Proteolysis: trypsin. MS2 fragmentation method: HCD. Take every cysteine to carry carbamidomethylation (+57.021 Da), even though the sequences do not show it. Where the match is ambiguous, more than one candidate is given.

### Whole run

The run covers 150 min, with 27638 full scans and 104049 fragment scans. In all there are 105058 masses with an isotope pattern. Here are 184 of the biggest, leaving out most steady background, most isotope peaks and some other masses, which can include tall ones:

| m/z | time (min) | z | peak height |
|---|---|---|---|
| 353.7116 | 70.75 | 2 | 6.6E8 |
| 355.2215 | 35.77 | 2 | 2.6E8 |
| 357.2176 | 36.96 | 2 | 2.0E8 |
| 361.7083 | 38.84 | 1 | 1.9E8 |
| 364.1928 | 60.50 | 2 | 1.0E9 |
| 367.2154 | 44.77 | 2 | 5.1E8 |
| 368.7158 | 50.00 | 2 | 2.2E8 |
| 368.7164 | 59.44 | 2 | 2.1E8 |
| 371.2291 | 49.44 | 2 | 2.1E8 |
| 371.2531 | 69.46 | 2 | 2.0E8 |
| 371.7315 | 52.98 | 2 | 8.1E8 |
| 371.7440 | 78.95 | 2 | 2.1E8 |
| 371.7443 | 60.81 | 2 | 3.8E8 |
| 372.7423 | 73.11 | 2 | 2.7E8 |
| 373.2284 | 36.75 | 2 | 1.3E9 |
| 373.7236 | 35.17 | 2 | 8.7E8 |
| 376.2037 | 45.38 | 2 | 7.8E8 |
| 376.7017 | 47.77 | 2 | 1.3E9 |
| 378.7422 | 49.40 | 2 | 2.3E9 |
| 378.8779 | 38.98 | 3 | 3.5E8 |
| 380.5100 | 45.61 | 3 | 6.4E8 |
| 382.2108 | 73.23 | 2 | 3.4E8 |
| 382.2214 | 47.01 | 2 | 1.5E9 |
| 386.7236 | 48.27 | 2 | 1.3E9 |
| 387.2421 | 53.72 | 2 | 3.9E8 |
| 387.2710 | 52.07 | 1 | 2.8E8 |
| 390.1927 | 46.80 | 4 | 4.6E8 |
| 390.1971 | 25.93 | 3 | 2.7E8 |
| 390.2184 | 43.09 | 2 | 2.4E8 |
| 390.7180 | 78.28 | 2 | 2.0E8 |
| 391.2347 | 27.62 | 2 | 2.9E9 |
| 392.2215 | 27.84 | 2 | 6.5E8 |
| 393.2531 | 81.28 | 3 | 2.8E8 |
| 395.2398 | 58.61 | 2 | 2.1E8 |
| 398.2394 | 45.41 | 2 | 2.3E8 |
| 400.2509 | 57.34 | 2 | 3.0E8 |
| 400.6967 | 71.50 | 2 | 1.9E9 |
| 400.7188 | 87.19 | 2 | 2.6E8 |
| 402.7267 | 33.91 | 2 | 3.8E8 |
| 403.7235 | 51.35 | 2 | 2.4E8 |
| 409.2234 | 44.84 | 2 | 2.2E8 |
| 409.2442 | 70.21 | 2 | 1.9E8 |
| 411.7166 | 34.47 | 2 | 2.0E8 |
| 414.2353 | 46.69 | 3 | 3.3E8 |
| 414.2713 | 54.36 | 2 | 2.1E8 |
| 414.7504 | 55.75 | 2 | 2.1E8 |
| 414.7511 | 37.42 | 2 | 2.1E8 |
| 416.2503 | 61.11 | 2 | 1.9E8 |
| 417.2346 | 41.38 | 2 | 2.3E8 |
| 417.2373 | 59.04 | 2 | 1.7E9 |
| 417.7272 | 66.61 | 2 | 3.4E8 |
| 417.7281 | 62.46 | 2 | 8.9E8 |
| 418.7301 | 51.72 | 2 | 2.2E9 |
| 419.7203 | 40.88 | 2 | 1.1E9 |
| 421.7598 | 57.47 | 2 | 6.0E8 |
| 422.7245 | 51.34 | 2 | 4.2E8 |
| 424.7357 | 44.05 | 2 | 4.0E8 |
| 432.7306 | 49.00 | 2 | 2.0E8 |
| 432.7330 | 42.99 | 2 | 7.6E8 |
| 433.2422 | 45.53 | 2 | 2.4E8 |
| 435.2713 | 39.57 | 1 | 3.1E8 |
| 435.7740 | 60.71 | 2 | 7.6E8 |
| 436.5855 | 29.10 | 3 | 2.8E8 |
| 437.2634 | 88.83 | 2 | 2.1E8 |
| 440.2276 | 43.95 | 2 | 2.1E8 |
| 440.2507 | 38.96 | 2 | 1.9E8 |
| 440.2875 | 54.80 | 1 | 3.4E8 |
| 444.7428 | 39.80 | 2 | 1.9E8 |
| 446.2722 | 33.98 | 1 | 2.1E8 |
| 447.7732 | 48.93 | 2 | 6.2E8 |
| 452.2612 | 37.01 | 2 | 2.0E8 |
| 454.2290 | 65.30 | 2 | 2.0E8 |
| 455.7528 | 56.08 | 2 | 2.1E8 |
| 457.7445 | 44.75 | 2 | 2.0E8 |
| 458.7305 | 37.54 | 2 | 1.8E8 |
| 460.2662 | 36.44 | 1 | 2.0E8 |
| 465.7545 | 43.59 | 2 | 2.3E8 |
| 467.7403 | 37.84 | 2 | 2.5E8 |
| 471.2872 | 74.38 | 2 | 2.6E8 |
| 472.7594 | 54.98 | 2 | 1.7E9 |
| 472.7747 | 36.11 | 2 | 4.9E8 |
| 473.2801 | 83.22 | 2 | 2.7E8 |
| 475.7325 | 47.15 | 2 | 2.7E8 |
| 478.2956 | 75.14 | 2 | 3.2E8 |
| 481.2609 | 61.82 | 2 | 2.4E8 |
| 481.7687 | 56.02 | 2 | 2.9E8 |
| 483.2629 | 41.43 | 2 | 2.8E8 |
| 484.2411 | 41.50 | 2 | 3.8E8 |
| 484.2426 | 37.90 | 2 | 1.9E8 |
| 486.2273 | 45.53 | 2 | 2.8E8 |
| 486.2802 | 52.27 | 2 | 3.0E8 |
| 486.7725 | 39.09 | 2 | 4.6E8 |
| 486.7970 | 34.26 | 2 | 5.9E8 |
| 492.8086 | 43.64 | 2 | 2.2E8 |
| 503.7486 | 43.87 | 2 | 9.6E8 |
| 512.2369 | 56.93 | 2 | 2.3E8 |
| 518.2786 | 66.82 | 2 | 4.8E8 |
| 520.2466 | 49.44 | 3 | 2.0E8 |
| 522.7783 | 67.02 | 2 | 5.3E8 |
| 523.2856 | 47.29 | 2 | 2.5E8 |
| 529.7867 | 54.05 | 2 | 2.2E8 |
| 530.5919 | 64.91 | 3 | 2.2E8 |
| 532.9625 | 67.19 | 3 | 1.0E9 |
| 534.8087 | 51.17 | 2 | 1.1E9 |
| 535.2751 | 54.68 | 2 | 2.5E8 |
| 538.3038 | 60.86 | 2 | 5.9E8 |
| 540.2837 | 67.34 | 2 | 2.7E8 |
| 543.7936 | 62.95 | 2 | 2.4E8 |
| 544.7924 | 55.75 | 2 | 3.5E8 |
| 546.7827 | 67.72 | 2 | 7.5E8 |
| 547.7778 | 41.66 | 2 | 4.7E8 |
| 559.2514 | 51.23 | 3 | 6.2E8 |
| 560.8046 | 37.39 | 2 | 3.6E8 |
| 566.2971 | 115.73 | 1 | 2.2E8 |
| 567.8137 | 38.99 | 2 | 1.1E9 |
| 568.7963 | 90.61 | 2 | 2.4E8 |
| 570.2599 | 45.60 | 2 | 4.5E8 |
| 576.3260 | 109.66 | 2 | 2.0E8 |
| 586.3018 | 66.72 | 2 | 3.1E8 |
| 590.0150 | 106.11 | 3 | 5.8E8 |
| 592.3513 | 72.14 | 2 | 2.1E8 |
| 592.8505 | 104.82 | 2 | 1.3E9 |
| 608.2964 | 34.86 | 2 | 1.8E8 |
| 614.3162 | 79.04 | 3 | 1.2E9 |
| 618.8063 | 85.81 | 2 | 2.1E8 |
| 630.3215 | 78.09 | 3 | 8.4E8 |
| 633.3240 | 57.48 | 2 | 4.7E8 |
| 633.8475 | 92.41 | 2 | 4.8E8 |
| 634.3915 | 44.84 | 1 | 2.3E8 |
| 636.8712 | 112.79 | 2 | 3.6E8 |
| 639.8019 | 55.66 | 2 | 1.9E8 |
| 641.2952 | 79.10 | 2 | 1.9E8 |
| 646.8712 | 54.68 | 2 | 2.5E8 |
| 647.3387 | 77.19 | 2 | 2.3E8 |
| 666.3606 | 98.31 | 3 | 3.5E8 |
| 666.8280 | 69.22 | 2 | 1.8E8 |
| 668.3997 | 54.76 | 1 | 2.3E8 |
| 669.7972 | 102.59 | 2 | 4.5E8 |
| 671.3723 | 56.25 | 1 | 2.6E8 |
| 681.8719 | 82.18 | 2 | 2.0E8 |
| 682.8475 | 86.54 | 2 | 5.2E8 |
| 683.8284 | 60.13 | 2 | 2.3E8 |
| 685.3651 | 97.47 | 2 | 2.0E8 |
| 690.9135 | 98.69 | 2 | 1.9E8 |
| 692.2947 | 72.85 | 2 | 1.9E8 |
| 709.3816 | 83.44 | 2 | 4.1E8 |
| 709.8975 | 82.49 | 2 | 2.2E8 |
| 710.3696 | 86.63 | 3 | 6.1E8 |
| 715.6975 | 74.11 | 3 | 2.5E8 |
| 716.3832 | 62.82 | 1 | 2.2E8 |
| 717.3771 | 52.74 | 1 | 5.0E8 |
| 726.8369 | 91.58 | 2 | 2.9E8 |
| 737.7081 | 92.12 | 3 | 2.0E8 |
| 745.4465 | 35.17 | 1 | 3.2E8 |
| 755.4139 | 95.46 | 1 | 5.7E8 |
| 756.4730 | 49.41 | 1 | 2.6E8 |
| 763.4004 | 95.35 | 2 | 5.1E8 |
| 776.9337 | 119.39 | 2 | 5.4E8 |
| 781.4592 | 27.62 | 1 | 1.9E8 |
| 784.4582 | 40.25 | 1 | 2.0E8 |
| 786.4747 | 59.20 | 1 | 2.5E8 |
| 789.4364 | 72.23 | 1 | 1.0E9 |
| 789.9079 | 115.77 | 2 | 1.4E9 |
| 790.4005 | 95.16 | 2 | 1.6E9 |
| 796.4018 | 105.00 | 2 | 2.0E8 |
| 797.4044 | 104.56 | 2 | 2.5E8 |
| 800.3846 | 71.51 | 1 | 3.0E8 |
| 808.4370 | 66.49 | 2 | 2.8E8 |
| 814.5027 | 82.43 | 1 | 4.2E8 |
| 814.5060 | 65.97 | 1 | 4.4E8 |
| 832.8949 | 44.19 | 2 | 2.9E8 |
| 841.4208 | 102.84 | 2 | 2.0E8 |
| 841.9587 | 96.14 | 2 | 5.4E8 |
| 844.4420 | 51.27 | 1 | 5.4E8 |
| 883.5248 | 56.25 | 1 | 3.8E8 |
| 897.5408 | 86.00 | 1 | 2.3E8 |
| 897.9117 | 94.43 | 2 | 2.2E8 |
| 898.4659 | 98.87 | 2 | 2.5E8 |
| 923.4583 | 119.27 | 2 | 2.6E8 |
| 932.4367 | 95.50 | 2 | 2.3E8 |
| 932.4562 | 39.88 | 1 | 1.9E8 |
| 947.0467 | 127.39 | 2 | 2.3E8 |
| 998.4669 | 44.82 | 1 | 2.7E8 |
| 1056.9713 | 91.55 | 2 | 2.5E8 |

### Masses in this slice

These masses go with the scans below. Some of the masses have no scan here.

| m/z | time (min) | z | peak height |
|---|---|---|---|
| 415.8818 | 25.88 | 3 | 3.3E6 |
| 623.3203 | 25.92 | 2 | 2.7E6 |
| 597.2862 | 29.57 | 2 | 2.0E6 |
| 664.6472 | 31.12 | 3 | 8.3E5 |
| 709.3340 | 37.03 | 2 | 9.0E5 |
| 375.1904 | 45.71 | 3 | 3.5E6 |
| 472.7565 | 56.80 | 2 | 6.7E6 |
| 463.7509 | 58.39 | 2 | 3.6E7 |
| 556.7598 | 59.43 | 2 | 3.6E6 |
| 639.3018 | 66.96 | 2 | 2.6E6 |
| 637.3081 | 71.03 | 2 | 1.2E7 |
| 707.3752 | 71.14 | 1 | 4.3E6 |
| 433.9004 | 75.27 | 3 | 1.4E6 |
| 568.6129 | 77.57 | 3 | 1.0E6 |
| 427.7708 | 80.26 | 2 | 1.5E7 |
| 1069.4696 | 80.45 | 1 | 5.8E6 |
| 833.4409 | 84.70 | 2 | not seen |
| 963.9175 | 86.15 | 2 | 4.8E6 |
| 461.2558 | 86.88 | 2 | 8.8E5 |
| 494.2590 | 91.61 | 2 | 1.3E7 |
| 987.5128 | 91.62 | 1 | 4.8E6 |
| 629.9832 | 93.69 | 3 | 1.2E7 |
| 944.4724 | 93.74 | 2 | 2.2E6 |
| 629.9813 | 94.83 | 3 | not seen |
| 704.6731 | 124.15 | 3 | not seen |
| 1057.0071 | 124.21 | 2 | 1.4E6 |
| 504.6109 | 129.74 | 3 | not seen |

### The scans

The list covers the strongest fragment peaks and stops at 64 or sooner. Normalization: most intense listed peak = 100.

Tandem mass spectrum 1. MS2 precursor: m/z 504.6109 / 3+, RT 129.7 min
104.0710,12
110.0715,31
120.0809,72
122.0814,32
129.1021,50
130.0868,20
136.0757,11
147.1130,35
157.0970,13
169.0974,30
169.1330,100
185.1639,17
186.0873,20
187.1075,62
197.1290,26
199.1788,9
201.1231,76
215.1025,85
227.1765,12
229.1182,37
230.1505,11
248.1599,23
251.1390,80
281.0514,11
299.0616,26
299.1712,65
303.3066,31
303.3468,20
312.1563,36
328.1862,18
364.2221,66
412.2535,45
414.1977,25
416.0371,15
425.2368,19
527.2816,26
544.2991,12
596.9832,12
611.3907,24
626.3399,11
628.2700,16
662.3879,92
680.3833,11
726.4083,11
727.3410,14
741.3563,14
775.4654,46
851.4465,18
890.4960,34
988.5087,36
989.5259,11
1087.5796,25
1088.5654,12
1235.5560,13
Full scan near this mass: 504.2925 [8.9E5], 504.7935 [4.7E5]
Shortlist:
  PVDLVDFDHLITK, 0.99
Peaks accounted for: y1 (147.1130) | y2 (248.1599) | y5 (611.3907) | y6 (726.4083) | y8 (988.5087) | y9 (1087.5796) | y9++ (544.2991) | b2 (197.1290) | b3 (312.1563) | b4 (425.2368) | y1-H2O (129.1021) | y1-NH3 (130.0868) | y2-H2O (230.1505) | a2 (169.1330) | VDL internal (328.1862) | imm(H) (110.0715) | imm(F) (120.0809)

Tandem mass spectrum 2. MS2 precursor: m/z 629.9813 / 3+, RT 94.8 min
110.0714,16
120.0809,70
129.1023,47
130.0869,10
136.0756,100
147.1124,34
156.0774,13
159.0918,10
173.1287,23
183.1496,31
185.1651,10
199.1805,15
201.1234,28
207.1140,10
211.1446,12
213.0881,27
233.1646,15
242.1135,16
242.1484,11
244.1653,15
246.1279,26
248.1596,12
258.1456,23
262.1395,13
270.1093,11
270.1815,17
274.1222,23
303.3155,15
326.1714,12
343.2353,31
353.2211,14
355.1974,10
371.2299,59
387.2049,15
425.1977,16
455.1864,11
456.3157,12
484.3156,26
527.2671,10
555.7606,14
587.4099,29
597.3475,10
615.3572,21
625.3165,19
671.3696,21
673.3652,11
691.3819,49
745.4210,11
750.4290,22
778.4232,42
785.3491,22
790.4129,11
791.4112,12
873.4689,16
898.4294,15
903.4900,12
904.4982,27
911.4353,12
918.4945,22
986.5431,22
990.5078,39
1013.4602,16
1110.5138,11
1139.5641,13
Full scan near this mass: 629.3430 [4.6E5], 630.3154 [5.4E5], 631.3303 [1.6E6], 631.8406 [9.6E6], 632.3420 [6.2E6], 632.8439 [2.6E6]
Shortlist:
  FLRPTYPDLCSIYDK, 0.99
Peaks accounted for: y1 (147.1124) | y2 (262.1395) | y3 (425.1977) | y5 (625.3165) | y6 (785.3491) | y7 (898.4294) | y8 (1013.4602) | y9 (1110.5138) | y9++ (555.7606) | b5 (615.3572) | b6 (778.4232) | b8 (990.5078) | y1-H2O (129.1023) | y1-NH3 (130.0869) | b5-H2O (597.3475) | a2 (233.1646) | a6 (750.4290) | PDL internal (326.1714) | imm(F) (120.0809) | imm(Y) (136.0756)

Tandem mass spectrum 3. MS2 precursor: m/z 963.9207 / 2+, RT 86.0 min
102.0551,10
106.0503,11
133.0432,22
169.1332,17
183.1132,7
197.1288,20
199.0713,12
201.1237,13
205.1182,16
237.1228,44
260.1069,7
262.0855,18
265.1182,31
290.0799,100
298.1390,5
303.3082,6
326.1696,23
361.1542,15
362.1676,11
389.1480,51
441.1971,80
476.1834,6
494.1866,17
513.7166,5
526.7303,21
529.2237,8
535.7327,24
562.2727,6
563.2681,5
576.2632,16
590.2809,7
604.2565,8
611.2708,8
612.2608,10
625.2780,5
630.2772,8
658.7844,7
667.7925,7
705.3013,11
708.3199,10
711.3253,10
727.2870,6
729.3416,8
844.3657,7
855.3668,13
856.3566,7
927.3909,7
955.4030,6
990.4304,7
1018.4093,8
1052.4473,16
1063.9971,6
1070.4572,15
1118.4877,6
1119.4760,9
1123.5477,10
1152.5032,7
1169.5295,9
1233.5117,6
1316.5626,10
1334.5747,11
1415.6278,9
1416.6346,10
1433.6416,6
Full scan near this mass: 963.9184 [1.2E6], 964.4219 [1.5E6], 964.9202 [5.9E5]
Shortlist:
  TYPVEDPSTENTVCEVS, 0.99
Peaks accounted for: y1 (106.0503) | y2 (205.1182) | y4 (494.1866) | b2 (265.1182) | b3 (362.1676) | b5 (590.2809) | b6 (705.3013) | b9 (990.4304) | b10 (1119.4760) | b11 (1233.5117) | b12 (1334.5747) | b13 (1433.6416) | y4-H2O (476.1834) | b12-H2O (1316.5626) | b13-H2O (1415.6278) | b13-NH3 (1416.6346) | a2 (237.1228) | precursor-NH3++ (955.4030) | PVE internal (326.1696) | TVC internal (361.1542) | VCE internal (389.1480) | PVED internal (441.1971) | PSTEN internal (529.2237) | PVEDPS internal (625.2780) | imm(E) (102.0551) | imm(C(cam)) (133.0432)

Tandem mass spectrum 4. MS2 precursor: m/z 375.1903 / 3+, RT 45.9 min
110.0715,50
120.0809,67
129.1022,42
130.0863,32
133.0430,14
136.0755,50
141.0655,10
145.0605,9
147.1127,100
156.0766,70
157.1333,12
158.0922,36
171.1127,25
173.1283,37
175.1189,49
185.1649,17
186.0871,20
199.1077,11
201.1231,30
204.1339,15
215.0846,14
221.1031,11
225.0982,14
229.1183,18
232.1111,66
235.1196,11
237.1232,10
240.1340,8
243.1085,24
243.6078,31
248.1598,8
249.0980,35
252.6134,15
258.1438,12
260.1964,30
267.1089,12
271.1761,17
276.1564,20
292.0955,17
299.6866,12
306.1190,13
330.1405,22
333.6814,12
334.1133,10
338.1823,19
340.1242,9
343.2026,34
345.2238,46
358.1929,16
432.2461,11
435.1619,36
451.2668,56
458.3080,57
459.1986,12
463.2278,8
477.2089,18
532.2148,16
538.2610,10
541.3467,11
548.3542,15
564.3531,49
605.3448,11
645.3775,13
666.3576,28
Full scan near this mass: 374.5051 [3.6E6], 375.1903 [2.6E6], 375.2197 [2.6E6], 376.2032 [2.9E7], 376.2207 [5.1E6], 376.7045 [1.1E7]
Shortlist:
  CVPTPHLDGK, 0.65
Peaks accounted for: y1 (147.1127) | y2 (204.1339) | y4 (432.2461) | y6 (666.3576) | y6++ (333.6814) | y1-H2O (129.1022) | y1-NH3 (130.0863) | a1 (133.0430) | a2 (232.1111) | PHLD internal (463.2278) | imm(H) (110.0715)

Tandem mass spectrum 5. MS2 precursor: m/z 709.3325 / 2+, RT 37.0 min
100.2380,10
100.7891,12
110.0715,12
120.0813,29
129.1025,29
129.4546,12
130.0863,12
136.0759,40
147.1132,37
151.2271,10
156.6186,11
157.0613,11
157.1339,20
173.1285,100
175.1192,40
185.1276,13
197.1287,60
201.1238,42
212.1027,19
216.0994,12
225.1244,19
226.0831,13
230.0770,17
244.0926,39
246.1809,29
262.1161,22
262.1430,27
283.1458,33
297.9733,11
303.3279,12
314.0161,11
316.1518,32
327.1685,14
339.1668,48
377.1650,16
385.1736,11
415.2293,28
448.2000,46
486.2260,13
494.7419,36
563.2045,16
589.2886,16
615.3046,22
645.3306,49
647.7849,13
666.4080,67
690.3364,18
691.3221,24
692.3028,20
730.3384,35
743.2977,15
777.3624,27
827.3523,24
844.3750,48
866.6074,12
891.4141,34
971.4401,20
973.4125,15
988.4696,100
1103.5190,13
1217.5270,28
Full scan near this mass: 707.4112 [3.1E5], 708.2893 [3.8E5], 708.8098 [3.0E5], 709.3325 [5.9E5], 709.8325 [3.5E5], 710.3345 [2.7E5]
Shortlist:
  SLDNPNSTNNDVK, 0.99
Peaks accounted for: y1 (147.1132) | y2 (246.1809) | y5 (589.2886) | y6 (690.3364) | y7 (777.3624) | y8 (891.4141) | y9 (988.4696) | y9++ (494.7419) | y11 (1217.5270) | b2 (201.1238) | b3 (316.1518) | y1-H2O (129.1025) | y1-NH3 (130.0863) | y9-NH3 (971.4401) | y9-NH3++ (486.2260) | a2 (173.1285)

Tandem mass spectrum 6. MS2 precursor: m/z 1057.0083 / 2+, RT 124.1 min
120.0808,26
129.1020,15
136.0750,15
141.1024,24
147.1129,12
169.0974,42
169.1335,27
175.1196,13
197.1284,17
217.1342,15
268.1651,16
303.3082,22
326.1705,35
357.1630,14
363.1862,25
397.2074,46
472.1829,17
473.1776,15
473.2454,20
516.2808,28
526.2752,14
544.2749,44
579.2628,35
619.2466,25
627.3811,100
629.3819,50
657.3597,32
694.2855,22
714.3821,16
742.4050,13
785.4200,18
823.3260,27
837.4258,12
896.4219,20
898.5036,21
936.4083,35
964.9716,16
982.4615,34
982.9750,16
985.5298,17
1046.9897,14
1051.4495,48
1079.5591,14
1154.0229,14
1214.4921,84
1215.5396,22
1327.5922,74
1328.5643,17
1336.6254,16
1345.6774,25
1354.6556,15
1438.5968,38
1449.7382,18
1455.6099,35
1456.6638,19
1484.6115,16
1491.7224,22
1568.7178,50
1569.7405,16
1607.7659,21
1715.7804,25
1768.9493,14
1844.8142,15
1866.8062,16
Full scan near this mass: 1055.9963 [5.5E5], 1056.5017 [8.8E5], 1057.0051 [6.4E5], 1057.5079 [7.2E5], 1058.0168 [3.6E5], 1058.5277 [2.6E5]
Shortlist:
  APVEFLQLYDLEDTDTDK at M+1, 0.99
Peaks accounted for: y1 (147.1129) | y3 (363.1862) | y5 (579.2628) | y6 (694.2855) | y7 (823.3260) | y8 (936.4083) | y9 (1051.4495) | y10 (1214.4921) | y11 (1327.5922) | y13 (1568.7178) | y14 (1715.7804) | y15 (1844.8142) | b2 (169.0974) | b3 (268.1651) | b4 (397.2074) | b5 (544.2749) | b6 (657.3597) | b7 (785.4200) | b8 (898.5036) | y1-H2O (129.1020) | y12-NH3 (1438.5968) | b5-H2O (526.2752) | a2 (141.1024) | a5 (516.2808) | PV-CO internal (169.1335) | PV internal (197.1284) | PVE internal (326.1705) | PVEFLQ internal (714.3821) | imm(F) (120.0808) | imm(Y) (136.0750)

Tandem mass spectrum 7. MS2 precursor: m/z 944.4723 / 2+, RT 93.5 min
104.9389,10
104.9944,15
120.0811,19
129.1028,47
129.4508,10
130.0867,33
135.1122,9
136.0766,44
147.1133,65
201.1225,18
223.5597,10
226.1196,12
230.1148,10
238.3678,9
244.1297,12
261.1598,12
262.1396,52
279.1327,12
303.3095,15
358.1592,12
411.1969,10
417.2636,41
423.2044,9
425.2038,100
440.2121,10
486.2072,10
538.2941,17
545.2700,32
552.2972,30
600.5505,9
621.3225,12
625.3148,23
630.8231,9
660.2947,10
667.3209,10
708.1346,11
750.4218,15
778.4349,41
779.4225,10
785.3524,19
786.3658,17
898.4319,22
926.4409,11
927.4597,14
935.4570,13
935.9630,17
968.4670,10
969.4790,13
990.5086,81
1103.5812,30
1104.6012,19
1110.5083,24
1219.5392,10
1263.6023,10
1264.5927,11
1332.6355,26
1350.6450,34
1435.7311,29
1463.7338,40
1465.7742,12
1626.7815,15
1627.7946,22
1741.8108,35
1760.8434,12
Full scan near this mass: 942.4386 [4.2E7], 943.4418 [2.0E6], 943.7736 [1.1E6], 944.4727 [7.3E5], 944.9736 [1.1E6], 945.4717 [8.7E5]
The same neutral mass as scan 2, in a different charge state. Recurring here: scan 2's b8, y1, y2, y3, y5, y6, y7 and y9.
Shortlist:
  FLRPTYPDLCSIYDK, 0.99
Peaks accounted for: y1 (147.1133) | y2 (262.1396) | y3 (425.2038) | y4 (538.2941) | y5 (625.3148) | y6 (785.3524) | y7 (898.4319) | y9 (1110.5083) | y13 (1627.7946) | b2 (261.1598) | b3 (417.2636) | b6 (778.4349) | b8 (990.5086) | b9 (1103.5812) | b9++ (552.2972) | b10 (1263.6023) | b11 (1350.6450) | b12 (1463.7338) | b13 (1626.7815) | b14 (1741.8108) | y1-H2O (129.1028) | y1-NH3 (130.0867) | y2-H2O (244.1297) | b11-H2O (1332.6355) | b11-NH3++ (667.3209) | a12 (1435.7311) | precursor-H2O++ (935.4570) | precursor-NH3++ (935.9630) | SI internal (201.1225) | imm(F) (120.0811) | imm(Y) (136.0766)

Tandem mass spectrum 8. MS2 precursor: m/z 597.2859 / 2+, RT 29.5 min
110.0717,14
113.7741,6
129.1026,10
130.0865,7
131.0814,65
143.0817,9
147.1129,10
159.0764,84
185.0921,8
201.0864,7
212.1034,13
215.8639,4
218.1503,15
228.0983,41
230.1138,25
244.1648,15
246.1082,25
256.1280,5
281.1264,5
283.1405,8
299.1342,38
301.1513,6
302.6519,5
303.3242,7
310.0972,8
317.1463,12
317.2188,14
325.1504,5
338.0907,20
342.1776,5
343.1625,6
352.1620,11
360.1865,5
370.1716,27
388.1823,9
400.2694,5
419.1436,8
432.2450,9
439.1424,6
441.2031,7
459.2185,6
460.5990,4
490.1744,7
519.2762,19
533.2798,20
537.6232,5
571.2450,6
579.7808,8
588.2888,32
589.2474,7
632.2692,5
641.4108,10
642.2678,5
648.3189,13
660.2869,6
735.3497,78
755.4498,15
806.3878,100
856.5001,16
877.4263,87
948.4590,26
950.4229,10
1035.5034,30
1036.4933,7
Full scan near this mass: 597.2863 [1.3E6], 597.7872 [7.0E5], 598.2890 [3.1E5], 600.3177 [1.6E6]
Shortlist:
  SASAAASESDVAK, 0.99
Peaks accounted for: y1 (147.1129) | y2 (218.1503) | y3 (317.2188) | y4 (432.2450) | y5 (519.2762) | y6 (648.3189) | y7 (735.3497) | y8 (806.3878) | y9 (877.4263) | y10 (948.4590) | y11 (1035.5034) | b2 (159.0764) | b3 (246.1082) | b4 (317.1463) | b5 (388.1823) | b6 (459.2185) | y1-H2O (129.1026) | y1-NH3 (130.0865) | b3-H2O (228.0983) | b4-H2O (299.1342) | b5-H2O (370.1716) | a2 (131.0814) | a5 (360.1865) | AA internal (143.0817) | ASA-H2O internal (212.1034) | ASA internal (230.1138) | ASAA internal (301.1513) | SESD internal (419.1436)

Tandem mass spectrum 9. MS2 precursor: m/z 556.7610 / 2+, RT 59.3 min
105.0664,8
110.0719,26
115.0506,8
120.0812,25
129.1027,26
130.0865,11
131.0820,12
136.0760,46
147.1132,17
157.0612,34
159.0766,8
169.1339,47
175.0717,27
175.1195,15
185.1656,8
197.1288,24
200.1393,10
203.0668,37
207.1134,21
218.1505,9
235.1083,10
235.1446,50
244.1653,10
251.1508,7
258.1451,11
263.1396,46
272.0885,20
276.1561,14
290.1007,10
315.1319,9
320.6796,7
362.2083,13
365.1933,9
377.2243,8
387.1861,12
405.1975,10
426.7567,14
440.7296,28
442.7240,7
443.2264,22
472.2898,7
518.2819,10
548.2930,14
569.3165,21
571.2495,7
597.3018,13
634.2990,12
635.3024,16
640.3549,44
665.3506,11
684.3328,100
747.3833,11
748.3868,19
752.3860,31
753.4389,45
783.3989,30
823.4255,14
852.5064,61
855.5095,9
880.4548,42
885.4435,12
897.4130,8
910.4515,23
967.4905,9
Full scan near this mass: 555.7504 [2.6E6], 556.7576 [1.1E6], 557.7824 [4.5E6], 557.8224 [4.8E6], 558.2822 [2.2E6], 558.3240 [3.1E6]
Shortlist:
  SDSASFLEEK, 0.99
Peaks accounted for: y1 (147.1132) | y2 (276.1561) | y3 (405.1975) | y4 (518.2819) | y5 (665.3506) | y6 (752.3860) | y7 (823.4255) | y8 (910.4515) | b2 (203.0668) | b3 (290.1007) | y1-H2O (129.1027) | y1-NH3 (130.0865) | y2-H2O (258.1451) | y3-H2O (387.1861) | b3-H2O (272.0885) | a2 (175.0717) | imm(F) (120.0812)

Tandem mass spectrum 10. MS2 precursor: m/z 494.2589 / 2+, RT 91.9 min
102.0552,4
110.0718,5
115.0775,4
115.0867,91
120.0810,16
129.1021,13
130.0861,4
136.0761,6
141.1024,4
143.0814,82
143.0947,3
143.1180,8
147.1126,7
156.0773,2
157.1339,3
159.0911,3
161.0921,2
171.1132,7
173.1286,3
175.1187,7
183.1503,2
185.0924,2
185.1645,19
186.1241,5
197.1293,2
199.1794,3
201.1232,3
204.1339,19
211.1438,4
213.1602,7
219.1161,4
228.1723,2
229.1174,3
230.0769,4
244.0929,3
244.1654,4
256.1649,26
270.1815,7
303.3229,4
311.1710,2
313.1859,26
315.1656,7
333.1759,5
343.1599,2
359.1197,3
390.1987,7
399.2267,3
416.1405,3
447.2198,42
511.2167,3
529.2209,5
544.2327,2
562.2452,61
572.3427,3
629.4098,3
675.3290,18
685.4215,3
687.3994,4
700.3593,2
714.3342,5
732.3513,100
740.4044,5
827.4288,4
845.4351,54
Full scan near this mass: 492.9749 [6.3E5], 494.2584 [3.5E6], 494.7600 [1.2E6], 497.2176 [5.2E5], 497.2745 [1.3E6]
Shortlist:
  (+43.01)-VLGIDGGEGK, 0.85
Peaks accounted for: y1 (147.1126) | y2 (204.1339) | y3 (333.1759) | y4 (390.1987) | y5 (447.2198) | y6 (562.2452) | y7 (675.3290) | y8 (732.3513) | y9 (845.4351) | b1 (143.0814) | b2 (256.1649) | b3 (313.1859) | y1-H2O (129.1021) | y1-NH3 (130.0861) | y2-H2O (186.1241) | y3-H2O (315.1656) | y6-H2O (544.2327) | y8-H2O (714.3342) | y9-H2O (827.4288) | a1 (115.0867) | a2 (228.1723) | LG-CO internal (143.1180) | LG internal (171.1132) | ID-CO internal (201.1232) | ID internal (229.1174) | DGG internal (230.0769) | GGE internal (244.0929) | GIDG internal (343.1599) | DGGE internal (359.1197) | imm(E) (102.0552)

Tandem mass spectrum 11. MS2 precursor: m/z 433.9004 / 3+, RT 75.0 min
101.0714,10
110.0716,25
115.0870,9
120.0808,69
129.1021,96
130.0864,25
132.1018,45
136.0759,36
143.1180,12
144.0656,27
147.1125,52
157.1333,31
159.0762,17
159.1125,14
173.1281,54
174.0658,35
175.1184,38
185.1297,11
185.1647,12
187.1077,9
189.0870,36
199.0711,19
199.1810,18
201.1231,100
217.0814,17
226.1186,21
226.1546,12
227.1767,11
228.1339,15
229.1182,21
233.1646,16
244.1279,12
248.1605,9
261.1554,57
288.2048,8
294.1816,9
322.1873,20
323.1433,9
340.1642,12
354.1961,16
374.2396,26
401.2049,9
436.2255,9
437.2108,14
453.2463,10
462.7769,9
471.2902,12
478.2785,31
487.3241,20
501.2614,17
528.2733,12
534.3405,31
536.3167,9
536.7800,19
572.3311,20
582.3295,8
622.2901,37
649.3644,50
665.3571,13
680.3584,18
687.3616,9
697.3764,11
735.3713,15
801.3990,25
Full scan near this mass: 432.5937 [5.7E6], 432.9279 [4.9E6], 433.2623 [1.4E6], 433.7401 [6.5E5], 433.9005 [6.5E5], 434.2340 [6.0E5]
Shortlist:
  GGIASLNDHFLR, 0.99
Peaks accounted for: y1 (175.1184) | y2 (288.2048) | y4 (572.3311) | y5 (687.3616) | y6 (801.3990) | y6++ (401.2049) | y8++ (501.2614) | y9++ (536.7800) | b3 (228.1339) | y9-NH3++ (528.2733) | imm(H) (110.0716) | imm(F) (120.0808)

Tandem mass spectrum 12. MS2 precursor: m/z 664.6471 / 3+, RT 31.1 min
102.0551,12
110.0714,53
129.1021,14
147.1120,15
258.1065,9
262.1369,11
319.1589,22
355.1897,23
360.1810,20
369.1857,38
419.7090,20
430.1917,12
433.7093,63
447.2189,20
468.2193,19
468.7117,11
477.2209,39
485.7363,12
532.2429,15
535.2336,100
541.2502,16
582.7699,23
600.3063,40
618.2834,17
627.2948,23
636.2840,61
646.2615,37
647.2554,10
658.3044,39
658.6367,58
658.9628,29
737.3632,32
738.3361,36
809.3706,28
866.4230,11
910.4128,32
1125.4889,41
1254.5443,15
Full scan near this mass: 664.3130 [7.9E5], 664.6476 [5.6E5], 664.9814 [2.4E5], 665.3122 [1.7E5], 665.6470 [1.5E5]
Shortlist:
  RDQLSHESQTAYQQGDK at M+1, 0.99
Peaks accounted for: y1 (147.1120) | y2 (262.1369) | y3 (319.1589) | y4 (447.2189) | y6 (738.3361) | y7 (809.3706) | y8 (910.4128) | y11 (1254.5443) | b5 (600.3063) | b6 (737.3632) | b6++ (369.1857) | b7++ (433.7093) | b8++ (477.2209) | b9++ (541.2502) | b11++ (627.2948) | y1-H2O (129.1021) | y4-NH3 (430.1917) | b6-H2O++ (360.1810) | b8-H2O++ (468.2193) | b8-NH3++ (468.7117) | b9-H2O++ (532.2429) | b10-H2O++ (582.7699) | b11-H2O++ (618.2834) | precursor-H2O+++ (658.3044) | precursor-NH3+++ (658.6367) | imm(E) (102.0551) | imm(H) (110.0714)

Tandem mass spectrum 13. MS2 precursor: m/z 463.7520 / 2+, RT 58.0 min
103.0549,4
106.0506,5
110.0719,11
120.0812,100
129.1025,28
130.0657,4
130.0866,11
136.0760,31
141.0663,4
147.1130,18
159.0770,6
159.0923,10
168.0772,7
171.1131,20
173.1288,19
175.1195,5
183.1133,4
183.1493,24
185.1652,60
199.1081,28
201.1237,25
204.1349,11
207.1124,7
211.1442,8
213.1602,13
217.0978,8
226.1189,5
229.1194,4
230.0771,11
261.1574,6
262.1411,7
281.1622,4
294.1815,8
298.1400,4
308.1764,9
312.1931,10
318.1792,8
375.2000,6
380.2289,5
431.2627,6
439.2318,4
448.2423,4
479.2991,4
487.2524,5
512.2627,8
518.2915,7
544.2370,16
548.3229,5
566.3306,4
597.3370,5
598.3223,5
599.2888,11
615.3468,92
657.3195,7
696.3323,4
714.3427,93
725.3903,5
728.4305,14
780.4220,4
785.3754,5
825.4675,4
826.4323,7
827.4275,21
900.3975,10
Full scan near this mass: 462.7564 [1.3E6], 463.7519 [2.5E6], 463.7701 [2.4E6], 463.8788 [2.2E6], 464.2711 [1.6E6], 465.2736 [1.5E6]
Shortlist:
  VLGID(-18.01)GGEGK, 0.55
  VLGIDGGE(-18.01)GK, 0.35
Same sequence; the site is what is uncertain.
Peaks accounted for under the best match: y1 (147.1130) | y2 (204.1349) | y6 (544.2370) | y7 (657.3195) | y8 (714.3427) | y9 (827.4275) | b2 (213.1602) | y1-H2O (129.1025) | y1-NH3 (130.0866) | y8-H2O (696.3323) | a2 (185.1652)

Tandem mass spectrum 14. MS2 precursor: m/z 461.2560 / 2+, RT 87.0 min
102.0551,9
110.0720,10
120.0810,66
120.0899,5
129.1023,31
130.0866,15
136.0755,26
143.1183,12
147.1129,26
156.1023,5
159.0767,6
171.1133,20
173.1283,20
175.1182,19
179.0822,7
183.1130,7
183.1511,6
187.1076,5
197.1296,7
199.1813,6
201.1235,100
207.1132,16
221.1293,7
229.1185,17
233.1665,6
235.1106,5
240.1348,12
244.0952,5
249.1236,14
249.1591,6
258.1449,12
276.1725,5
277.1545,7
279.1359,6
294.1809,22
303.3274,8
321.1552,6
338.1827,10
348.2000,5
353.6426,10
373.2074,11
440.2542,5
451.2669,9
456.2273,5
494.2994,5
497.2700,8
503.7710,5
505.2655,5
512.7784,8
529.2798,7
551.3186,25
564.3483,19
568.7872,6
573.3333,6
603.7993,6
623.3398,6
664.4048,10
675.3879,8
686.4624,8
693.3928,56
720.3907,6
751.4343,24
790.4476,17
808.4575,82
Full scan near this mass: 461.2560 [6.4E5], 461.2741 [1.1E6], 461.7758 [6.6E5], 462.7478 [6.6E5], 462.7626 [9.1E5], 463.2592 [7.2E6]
Shortlist:
  DIELIYR, 0.98
Peaks accounted for: y1 (175.1182) | y2 (338.1827) | y3 (451.2669) | y4 (564.3483) | y5 (693.3928) | b2 (229.1185) | y2-NH3 (321.1552) | y5-H2O (675.3879) | a2 (201.1235) | imm(E) (102.0551) | imm(Y) (136.0755)

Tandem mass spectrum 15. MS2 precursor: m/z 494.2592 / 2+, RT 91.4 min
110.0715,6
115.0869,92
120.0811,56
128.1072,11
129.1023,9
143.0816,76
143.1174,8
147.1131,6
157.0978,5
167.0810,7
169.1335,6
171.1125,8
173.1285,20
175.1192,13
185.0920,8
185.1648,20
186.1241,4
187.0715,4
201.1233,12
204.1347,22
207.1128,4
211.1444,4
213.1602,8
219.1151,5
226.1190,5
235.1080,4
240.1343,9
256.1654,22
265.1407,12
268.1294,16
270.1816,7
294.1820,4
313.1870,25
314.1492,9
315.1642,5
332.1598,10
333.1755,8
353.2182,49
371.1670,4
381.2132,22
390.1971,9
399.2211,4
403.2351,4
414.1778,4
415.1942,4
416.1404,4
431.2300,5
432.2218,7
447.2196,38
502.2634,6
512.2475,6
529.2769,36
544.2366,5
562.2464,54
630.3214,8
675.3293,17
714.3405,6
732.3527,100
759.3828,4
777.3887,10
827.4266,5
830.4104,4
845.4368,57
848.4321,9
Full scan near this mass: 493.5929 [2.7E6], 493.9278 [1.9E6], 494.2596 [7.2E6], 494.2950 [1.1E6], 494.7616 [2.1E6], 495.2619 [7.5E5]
Same precursor as scan 10. Recurring here: that scan's y2, y3, y4, y5, y6, y7, y8 and y9.
Shortlist:
  (+43.01)-VLGIDGGEGK, 0.85
Peaks accounted for: y1 (147.1131) | y2 (204.1347) | y3 (333.1755) | y4 (390.1971) | y5 (447.2196) | y6 (562.2464) | y7 (675.3293) | y8 (732.3527) | y9 (845.4368) | b1 (143.0816) | b2 (256.1654) | b3 (313.1870) | y1-H2O (129.1023) | y2-H2O (186.1241) | y3-H2O (315.1642) | y6-H2O (544.2366) | y8-H2O (714.3405) | y9-H2O (827.4266) | a1 (115.0869) | LG-CO internal (143.1174) | LG internal (171.1125) | GE internal (187.0715) | LGID internal (399.2211)

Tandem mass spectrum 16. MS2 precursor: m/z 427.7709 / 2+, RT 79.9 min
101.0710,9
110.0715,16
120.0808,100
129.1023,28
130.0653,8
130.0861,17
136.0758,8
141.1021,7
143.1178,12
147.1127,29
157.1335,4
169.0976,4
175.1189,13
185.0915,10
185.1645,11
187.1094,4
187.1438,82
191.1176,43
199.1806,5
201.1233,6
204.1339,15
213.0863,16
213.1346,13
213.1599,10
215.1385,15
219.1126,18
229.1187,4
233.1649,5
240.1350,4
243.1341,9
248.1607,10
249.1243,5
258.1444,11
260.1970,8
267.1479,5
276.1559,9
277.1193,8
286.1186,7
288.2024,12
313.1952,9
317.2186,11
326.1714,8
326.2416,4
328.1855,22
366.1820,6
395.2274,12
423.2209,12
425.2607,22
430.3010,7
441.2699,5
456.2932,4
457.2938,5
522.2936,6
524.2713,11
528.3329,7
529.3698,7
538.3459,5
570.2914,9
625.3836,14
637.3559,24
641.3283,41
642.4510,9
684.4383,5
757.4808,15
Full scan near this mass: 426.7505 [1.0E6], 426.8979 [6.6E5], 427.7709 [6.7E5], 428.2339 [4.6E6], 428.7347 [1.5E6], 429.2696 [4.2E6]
Shortlist:
  PDIVLLGK, 0.99
Peaks accounted for: y1 (147.1127) | y2 (204.1339) | y3 (317.2186) | y4 (430.3010) | y5 (529.3698) | y6 (642.4510) | y7 (757.4808) | b2 (213.0863) | b3 (326.1714) | y1-H2O (129.1023) | y1-NH3 (130.0861) | y2-NH3 (187.1094) | a2 (185.0915)

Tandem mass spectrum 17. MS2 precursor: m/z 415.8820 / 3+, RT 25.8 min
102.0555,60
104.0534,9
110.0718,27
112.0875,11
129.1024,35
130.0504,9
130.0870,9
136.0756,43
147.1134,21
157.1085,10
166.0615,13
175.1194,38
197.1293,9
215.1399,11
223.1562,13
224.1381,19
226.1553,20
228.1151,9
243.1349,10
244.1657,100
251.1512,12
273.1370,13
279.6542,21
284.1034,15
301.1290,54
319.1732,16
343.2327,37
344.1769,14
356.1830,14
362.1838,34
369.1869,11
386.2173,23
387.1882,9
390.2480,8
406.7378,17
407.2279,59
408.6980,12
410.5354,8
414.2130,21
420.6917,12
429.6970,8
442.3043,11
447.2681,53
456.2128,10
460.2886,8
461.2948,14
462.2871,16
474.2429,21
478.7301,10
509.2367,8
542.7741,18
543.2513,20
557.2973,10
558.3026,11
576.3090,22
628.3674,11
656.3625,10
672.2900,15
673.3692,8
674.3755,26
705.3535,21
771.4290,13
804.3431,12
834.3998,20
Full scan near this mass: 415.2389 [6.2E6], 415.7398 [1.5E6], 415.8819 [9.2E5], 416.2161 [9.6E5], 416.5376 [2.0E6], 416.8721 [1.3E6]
Shortlist:
  KEESSNEVVPK, 0.99
Peaks accounted for: y1 (147.1134) | y2 (244.1657) | y3 (343.2327) | y4 (442.3043) | b3 (387.1882) | b7 (804.3431) | y1-H2O (129.1024) | y1-NH3 (130.0870) | y2-H2O (226.1553) | b4-H2O (456.2128) | imm(E) (102.0555)
Likely co-fragmented peptide: YHIEEEGSRK/3 at m/z 416.54, with b2 (301.1290) | y3 (390.2480) | b3 (414.2130) | y4 (447.2681) | y5 (576.3090) | y6 (705.3535) | y7 (834.3998)

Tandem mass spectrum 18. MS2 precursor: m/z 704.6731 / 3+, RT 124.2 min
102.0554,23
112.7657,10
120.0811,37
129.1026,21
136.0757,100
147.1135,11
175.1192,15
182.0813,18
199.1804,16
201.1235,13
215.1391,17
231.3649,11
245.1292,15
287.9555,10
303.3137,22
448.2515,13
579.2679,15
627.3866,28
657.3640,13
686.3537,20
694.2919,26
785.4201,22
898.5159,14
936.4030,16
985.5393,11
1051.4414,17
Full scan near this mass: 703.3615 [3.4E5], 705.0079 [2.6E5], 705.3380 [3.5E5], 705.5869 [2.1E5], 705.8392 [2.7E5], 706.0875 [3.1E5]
Shortlist:
  APVEFLQLYDLEDTDTDK, 0.90
Peaks accounted for: y1 (147.1135) | y5 (579.2679) | y6 (694.2919) | y8 (936.4030) | y9 (1051.4414) | b6 (657.3640) | b7 (785.4201) | b8 (898.5159) | y1-H2O (129.1026) | imm(E) (102.0554) | imm(F) (120.0811) | imm(Y) (136.0757)

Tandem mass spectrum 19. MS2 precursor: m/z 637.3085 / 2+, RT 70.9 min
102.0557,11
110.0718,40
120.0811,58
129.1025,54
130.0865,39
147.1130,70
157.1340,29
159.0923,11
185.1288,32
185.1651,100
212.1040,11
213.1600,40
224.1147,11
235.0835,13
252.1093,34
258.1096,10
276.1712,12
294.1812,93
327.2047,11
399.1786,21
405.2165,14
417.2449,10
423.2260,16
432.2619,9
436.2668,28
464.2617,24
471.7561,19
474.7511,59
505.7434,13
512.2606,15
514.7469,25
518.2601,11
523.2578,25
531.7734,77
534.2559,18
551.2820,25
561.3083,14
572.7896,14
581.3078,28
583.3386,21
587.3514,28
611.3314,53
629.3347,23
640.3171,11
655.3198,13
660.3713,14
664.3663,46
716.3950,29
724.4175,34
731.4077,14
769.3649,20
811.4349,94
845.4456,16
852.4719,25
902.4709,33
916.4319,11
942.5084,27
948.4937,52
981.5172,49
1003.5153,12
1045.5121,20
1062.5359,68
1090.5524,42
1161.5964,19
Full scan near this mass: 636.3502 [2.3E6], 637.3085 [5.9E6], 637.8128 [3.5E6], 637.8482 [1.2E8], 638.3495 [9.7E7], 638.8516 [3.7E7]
Shortlist:
  ESDPNAVEWVK, 0.90
Peaks accounted for: y1 (147.1130) | y3 (432.2619) | y4 (561.3083) | y5 (660.3713) | y6 (731.4077) | y7 (845.4456) | y7++ (423.2260) | y8 (942.5084) | y8++ (471.7561) | y10++ (572.7896) | y1-H2O (129.1025) | y1-NH3 (130.0865) | a1 (102.0557) | imm(W) (159.0923)

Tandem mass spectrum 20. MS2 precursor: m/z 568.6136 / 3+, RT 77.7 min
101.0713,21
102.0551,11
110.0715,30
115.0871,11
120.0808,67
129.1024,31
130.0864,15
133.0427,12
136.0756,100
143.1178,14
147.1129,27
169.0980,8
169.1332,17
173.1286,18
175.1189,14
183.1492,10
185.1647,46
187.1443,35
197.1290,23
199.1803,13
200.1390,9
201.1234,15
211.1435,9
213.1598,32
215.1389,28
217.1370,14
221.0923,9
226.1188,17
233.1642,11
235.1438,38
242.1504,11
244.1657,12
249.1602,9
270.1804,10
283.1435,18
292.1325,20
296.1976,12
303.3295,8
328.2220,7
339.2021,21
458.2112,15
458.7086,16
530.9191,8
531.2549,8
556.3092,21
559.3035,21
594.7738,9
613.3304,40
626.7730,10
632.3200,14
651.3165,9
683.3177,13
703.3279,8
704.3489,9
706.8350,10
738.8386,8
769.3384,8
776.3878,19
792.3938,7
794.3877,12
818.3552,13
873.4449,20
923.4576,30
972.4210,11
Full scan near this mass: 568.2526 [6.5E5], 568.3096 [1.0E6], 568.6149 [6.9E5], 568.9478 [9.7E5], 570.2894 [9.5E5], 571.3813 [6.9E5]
Shortlist:
  LPQLGLSAEHGCFM(+15.99)K, 0.90
Peaks accounted for: y1 (147.1129) | y11++ (626.7730) | y12++ (683.3177) | y14+++ (530.9191) | b2 (211.1435) | b3 (339.2021) | y1-H2O (129.1024) | y1-NH3 (130.0864) | y11-CH4SO++ (594.7738) | y12-CH4SO++ (651.3165) | y13-NH3++ (738.8386) | a2 (183.1492) | imm(Q) (101.0713) | imm(E) (102.0551) | imm(H) (110.0715) | imm(F) (120.0808) | imm(C(cam)) (133.0427) | y14+++ 13C (531.2549)

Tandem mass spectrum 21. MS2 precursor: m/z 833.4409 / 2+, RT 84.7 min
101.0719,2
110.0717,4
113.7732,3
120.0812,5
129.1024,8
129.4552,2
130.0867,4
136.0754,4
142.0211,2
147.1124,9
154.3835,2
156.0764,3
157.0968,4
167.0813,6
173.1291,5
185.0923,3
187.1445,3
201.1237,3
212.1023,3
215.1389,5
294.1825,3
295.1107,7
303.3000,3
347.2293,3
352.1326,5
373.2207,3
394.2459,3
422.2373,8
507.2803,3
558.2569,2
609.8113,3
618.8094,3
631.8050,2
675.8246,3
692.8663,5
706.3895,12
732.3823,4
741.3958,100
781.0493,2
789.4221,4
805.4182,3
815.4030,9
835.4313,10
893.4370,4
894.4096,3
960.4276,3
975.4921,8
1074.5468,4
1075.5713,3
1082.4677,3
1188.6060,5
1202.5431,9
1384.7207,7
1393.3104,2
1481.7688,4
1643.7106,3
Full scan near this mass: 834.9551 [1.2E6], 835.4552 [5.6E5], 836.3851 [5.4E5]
Shortlist:
  PSPPVNVDAAEIETVK, 0.99
Peaks accounted for: y1 (147.1124) | y3 (347.2293) | y7 (789.4221) | y9 (975.4921) | y10 (1074.5468) | y11 (1188.6060) | y13 (1384.7207) | y13++ (692.8663) | y14 (1481.7688) | y14++ (741.3958) | b2 (185.0923) | y1-H2O (129.1024) | y1-NH3 (130.0867) | y14-H2O++ (732.3823) | b2-H2O (167.0813) | a2 (157.0968) | TV-CO internal (173.1291) | TV internal (201.1237) | PPV internal (294.1825)

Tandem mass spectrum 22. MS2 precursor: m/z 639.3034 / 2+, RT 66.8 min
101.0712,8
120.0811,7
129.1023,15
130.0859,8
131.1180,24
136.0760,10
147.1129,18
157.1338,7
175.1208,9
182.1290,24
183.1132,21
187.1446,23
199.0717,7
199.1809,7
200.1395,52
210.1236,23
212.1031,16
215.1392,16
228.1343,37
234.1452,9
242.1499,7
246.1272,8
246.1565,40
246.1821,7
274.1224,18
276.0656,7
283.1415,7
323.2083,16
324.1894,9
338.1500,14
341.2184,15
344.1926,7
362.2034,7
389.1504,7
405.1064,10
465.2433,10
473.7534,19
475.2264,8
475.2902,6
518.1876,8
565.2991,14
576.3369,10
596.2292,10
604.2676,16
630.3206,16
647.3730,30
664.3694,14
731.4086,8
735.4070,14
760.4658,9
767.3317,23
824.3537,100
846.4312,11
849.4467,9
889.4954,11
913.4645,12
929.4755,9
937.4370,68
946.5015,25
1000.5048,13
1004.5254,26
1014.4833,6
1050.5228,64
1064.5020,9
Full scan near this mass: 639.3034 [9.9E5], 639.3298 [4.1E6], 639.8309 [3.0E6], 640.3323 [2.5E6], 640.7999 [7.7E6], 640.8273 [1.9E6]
Relative to scan 19, the neutral mass is about 3.99 Da heavier. Recurring here: that scan's y1. Shifted by that mass: scan 19's y4 to 565.2991, y5 to 664.3694, y6 to 735.4070, y7 to 849.4467, y8 to 946.5015.
Shortlist:
  ESDPNAVEW(+3.99)VK, 0.90
Peaks accounted for: y1 (147.1129) | y2 (246.1821) | y4 (565.2991) | y5 (664.3694) | y6 (735.4070) | y7 (849.4467) | y8 (946.5015) | y8++ (473.7534) | y1-H2O (129.1023) | y1-NH3 (130.0859) | y8-NH3 (929.4755) | y8-NH3++ (465.2433) | b2-H2O (199.0717) | b6-H2O (596.2292) | b8-H2O (824.3537) | PNA internal (283.1415)

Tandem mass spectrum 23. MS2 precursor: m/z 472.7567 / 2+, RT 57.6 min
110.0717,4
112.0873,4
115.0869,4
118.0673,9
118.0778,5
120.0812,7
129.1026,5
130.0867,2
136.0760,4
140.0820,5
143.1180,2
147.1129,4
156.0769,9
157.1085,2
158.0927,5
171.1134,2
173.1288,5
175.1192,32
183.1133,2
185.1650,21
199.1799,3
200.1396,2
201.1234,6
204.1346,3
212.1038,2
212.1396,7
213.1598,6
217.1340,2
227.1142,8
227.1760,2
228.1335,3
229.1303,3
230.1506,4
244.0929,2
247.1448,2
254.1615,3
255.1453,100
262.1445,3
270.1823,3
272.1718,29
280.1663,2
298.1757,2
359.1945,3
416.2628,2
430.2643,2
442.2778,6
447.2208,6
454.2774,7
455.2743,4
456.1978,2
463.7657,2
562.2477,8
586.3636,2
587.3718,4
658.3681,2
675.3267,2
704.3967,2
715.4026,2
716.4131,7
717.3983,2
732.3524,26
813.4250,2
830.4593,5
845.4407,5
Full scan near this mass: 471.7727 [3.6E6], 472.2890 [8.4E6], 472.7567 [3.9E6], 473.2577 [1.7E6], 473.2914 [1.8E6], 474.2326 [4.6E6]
Relative to scan 10, this peptide measures about 43.00 Da lighter. Shared peaks include that scan's y1, y2, y5, y6, y7, y8 and y9. Moved by the same mass: that scan's b2 to 213.1598, b3 to 270.1823.
Shortlist:
  VLGIDGGEGK, 0.99
Peaks accounted for: y1 (147.1129) | y2 (204.1346) | y5 (447.2208) | y6 (562.2477) | y7 (675.3267) | y8 (732.3524) | y9 (845.4407) | b2 (213.1598) | b3 (270.1823) | y1-H2O (129.1026) | y1-NH3 (130.0867) | a2 (185.1650) | GGE internal (244.0929)

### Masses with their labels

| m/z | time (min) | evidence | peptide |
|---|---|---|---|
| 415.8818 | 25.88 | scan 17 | KEESSNEVVPK |
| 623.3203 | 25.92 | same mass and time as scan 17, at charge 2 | KEESSNEVVPK |
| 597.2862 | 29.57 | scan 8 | SASAAASESDVAK |
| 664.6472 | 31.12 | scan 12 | RDQLSHESQTAYQQGDK at M+1 |
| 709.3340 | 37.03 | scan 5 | SLDNPNSTNNDVK |
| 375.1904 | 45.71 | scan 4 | CVPTPHLDGK (uncertain) |
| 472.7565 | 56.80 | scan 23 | VLGIDGGEGK |
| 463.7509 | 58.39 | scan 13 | VLGID(-18.01)GGEGK (site uncertain) |
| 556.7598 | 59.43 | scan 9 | SDSASFLEEK |
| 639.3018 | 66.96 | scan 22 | ESDPNAVEW(+3.99)VK |
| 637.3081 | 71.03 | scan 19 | ESDPNAVEWVK |
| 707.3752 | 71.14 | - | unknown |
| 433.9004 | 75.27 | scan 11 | GGIASLNDHFLR |
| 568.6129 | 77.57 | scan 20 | LPQLGLSAEHGCFM(+15.99)K |
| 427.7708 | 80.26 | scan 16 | PDIVLLGK |
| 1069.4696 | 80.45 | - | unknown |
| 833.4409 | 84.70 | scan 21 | PSPPVNVDAAEIETVK |
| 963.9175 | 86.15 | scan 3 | TYPVEDPSTENTVCEVS |
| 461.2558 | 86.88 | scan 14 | DIELIYR |
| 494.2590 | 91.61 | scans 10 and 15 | (+43.01)-VLGIDGGEGK |
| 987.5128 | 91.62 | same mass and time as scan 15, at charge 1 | (+43.01)-VLGIDGGEGK |
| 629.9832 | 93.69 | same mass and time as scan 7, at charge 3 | FLRPTYPDLCSIYDK |
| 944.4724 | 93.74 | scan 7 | FLRPTYPDLCSIYDK |
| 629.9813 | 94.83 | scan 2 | FLRPTYPDLCSIYDK |
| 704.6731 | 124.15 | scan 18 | APVEFLQLYDLEDTDTDK |
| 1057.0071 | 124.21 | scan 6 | APVEFLQLYDLEDTDTDK at M+1 |
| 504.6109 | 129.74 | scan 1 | PVDLVDFDHLITK |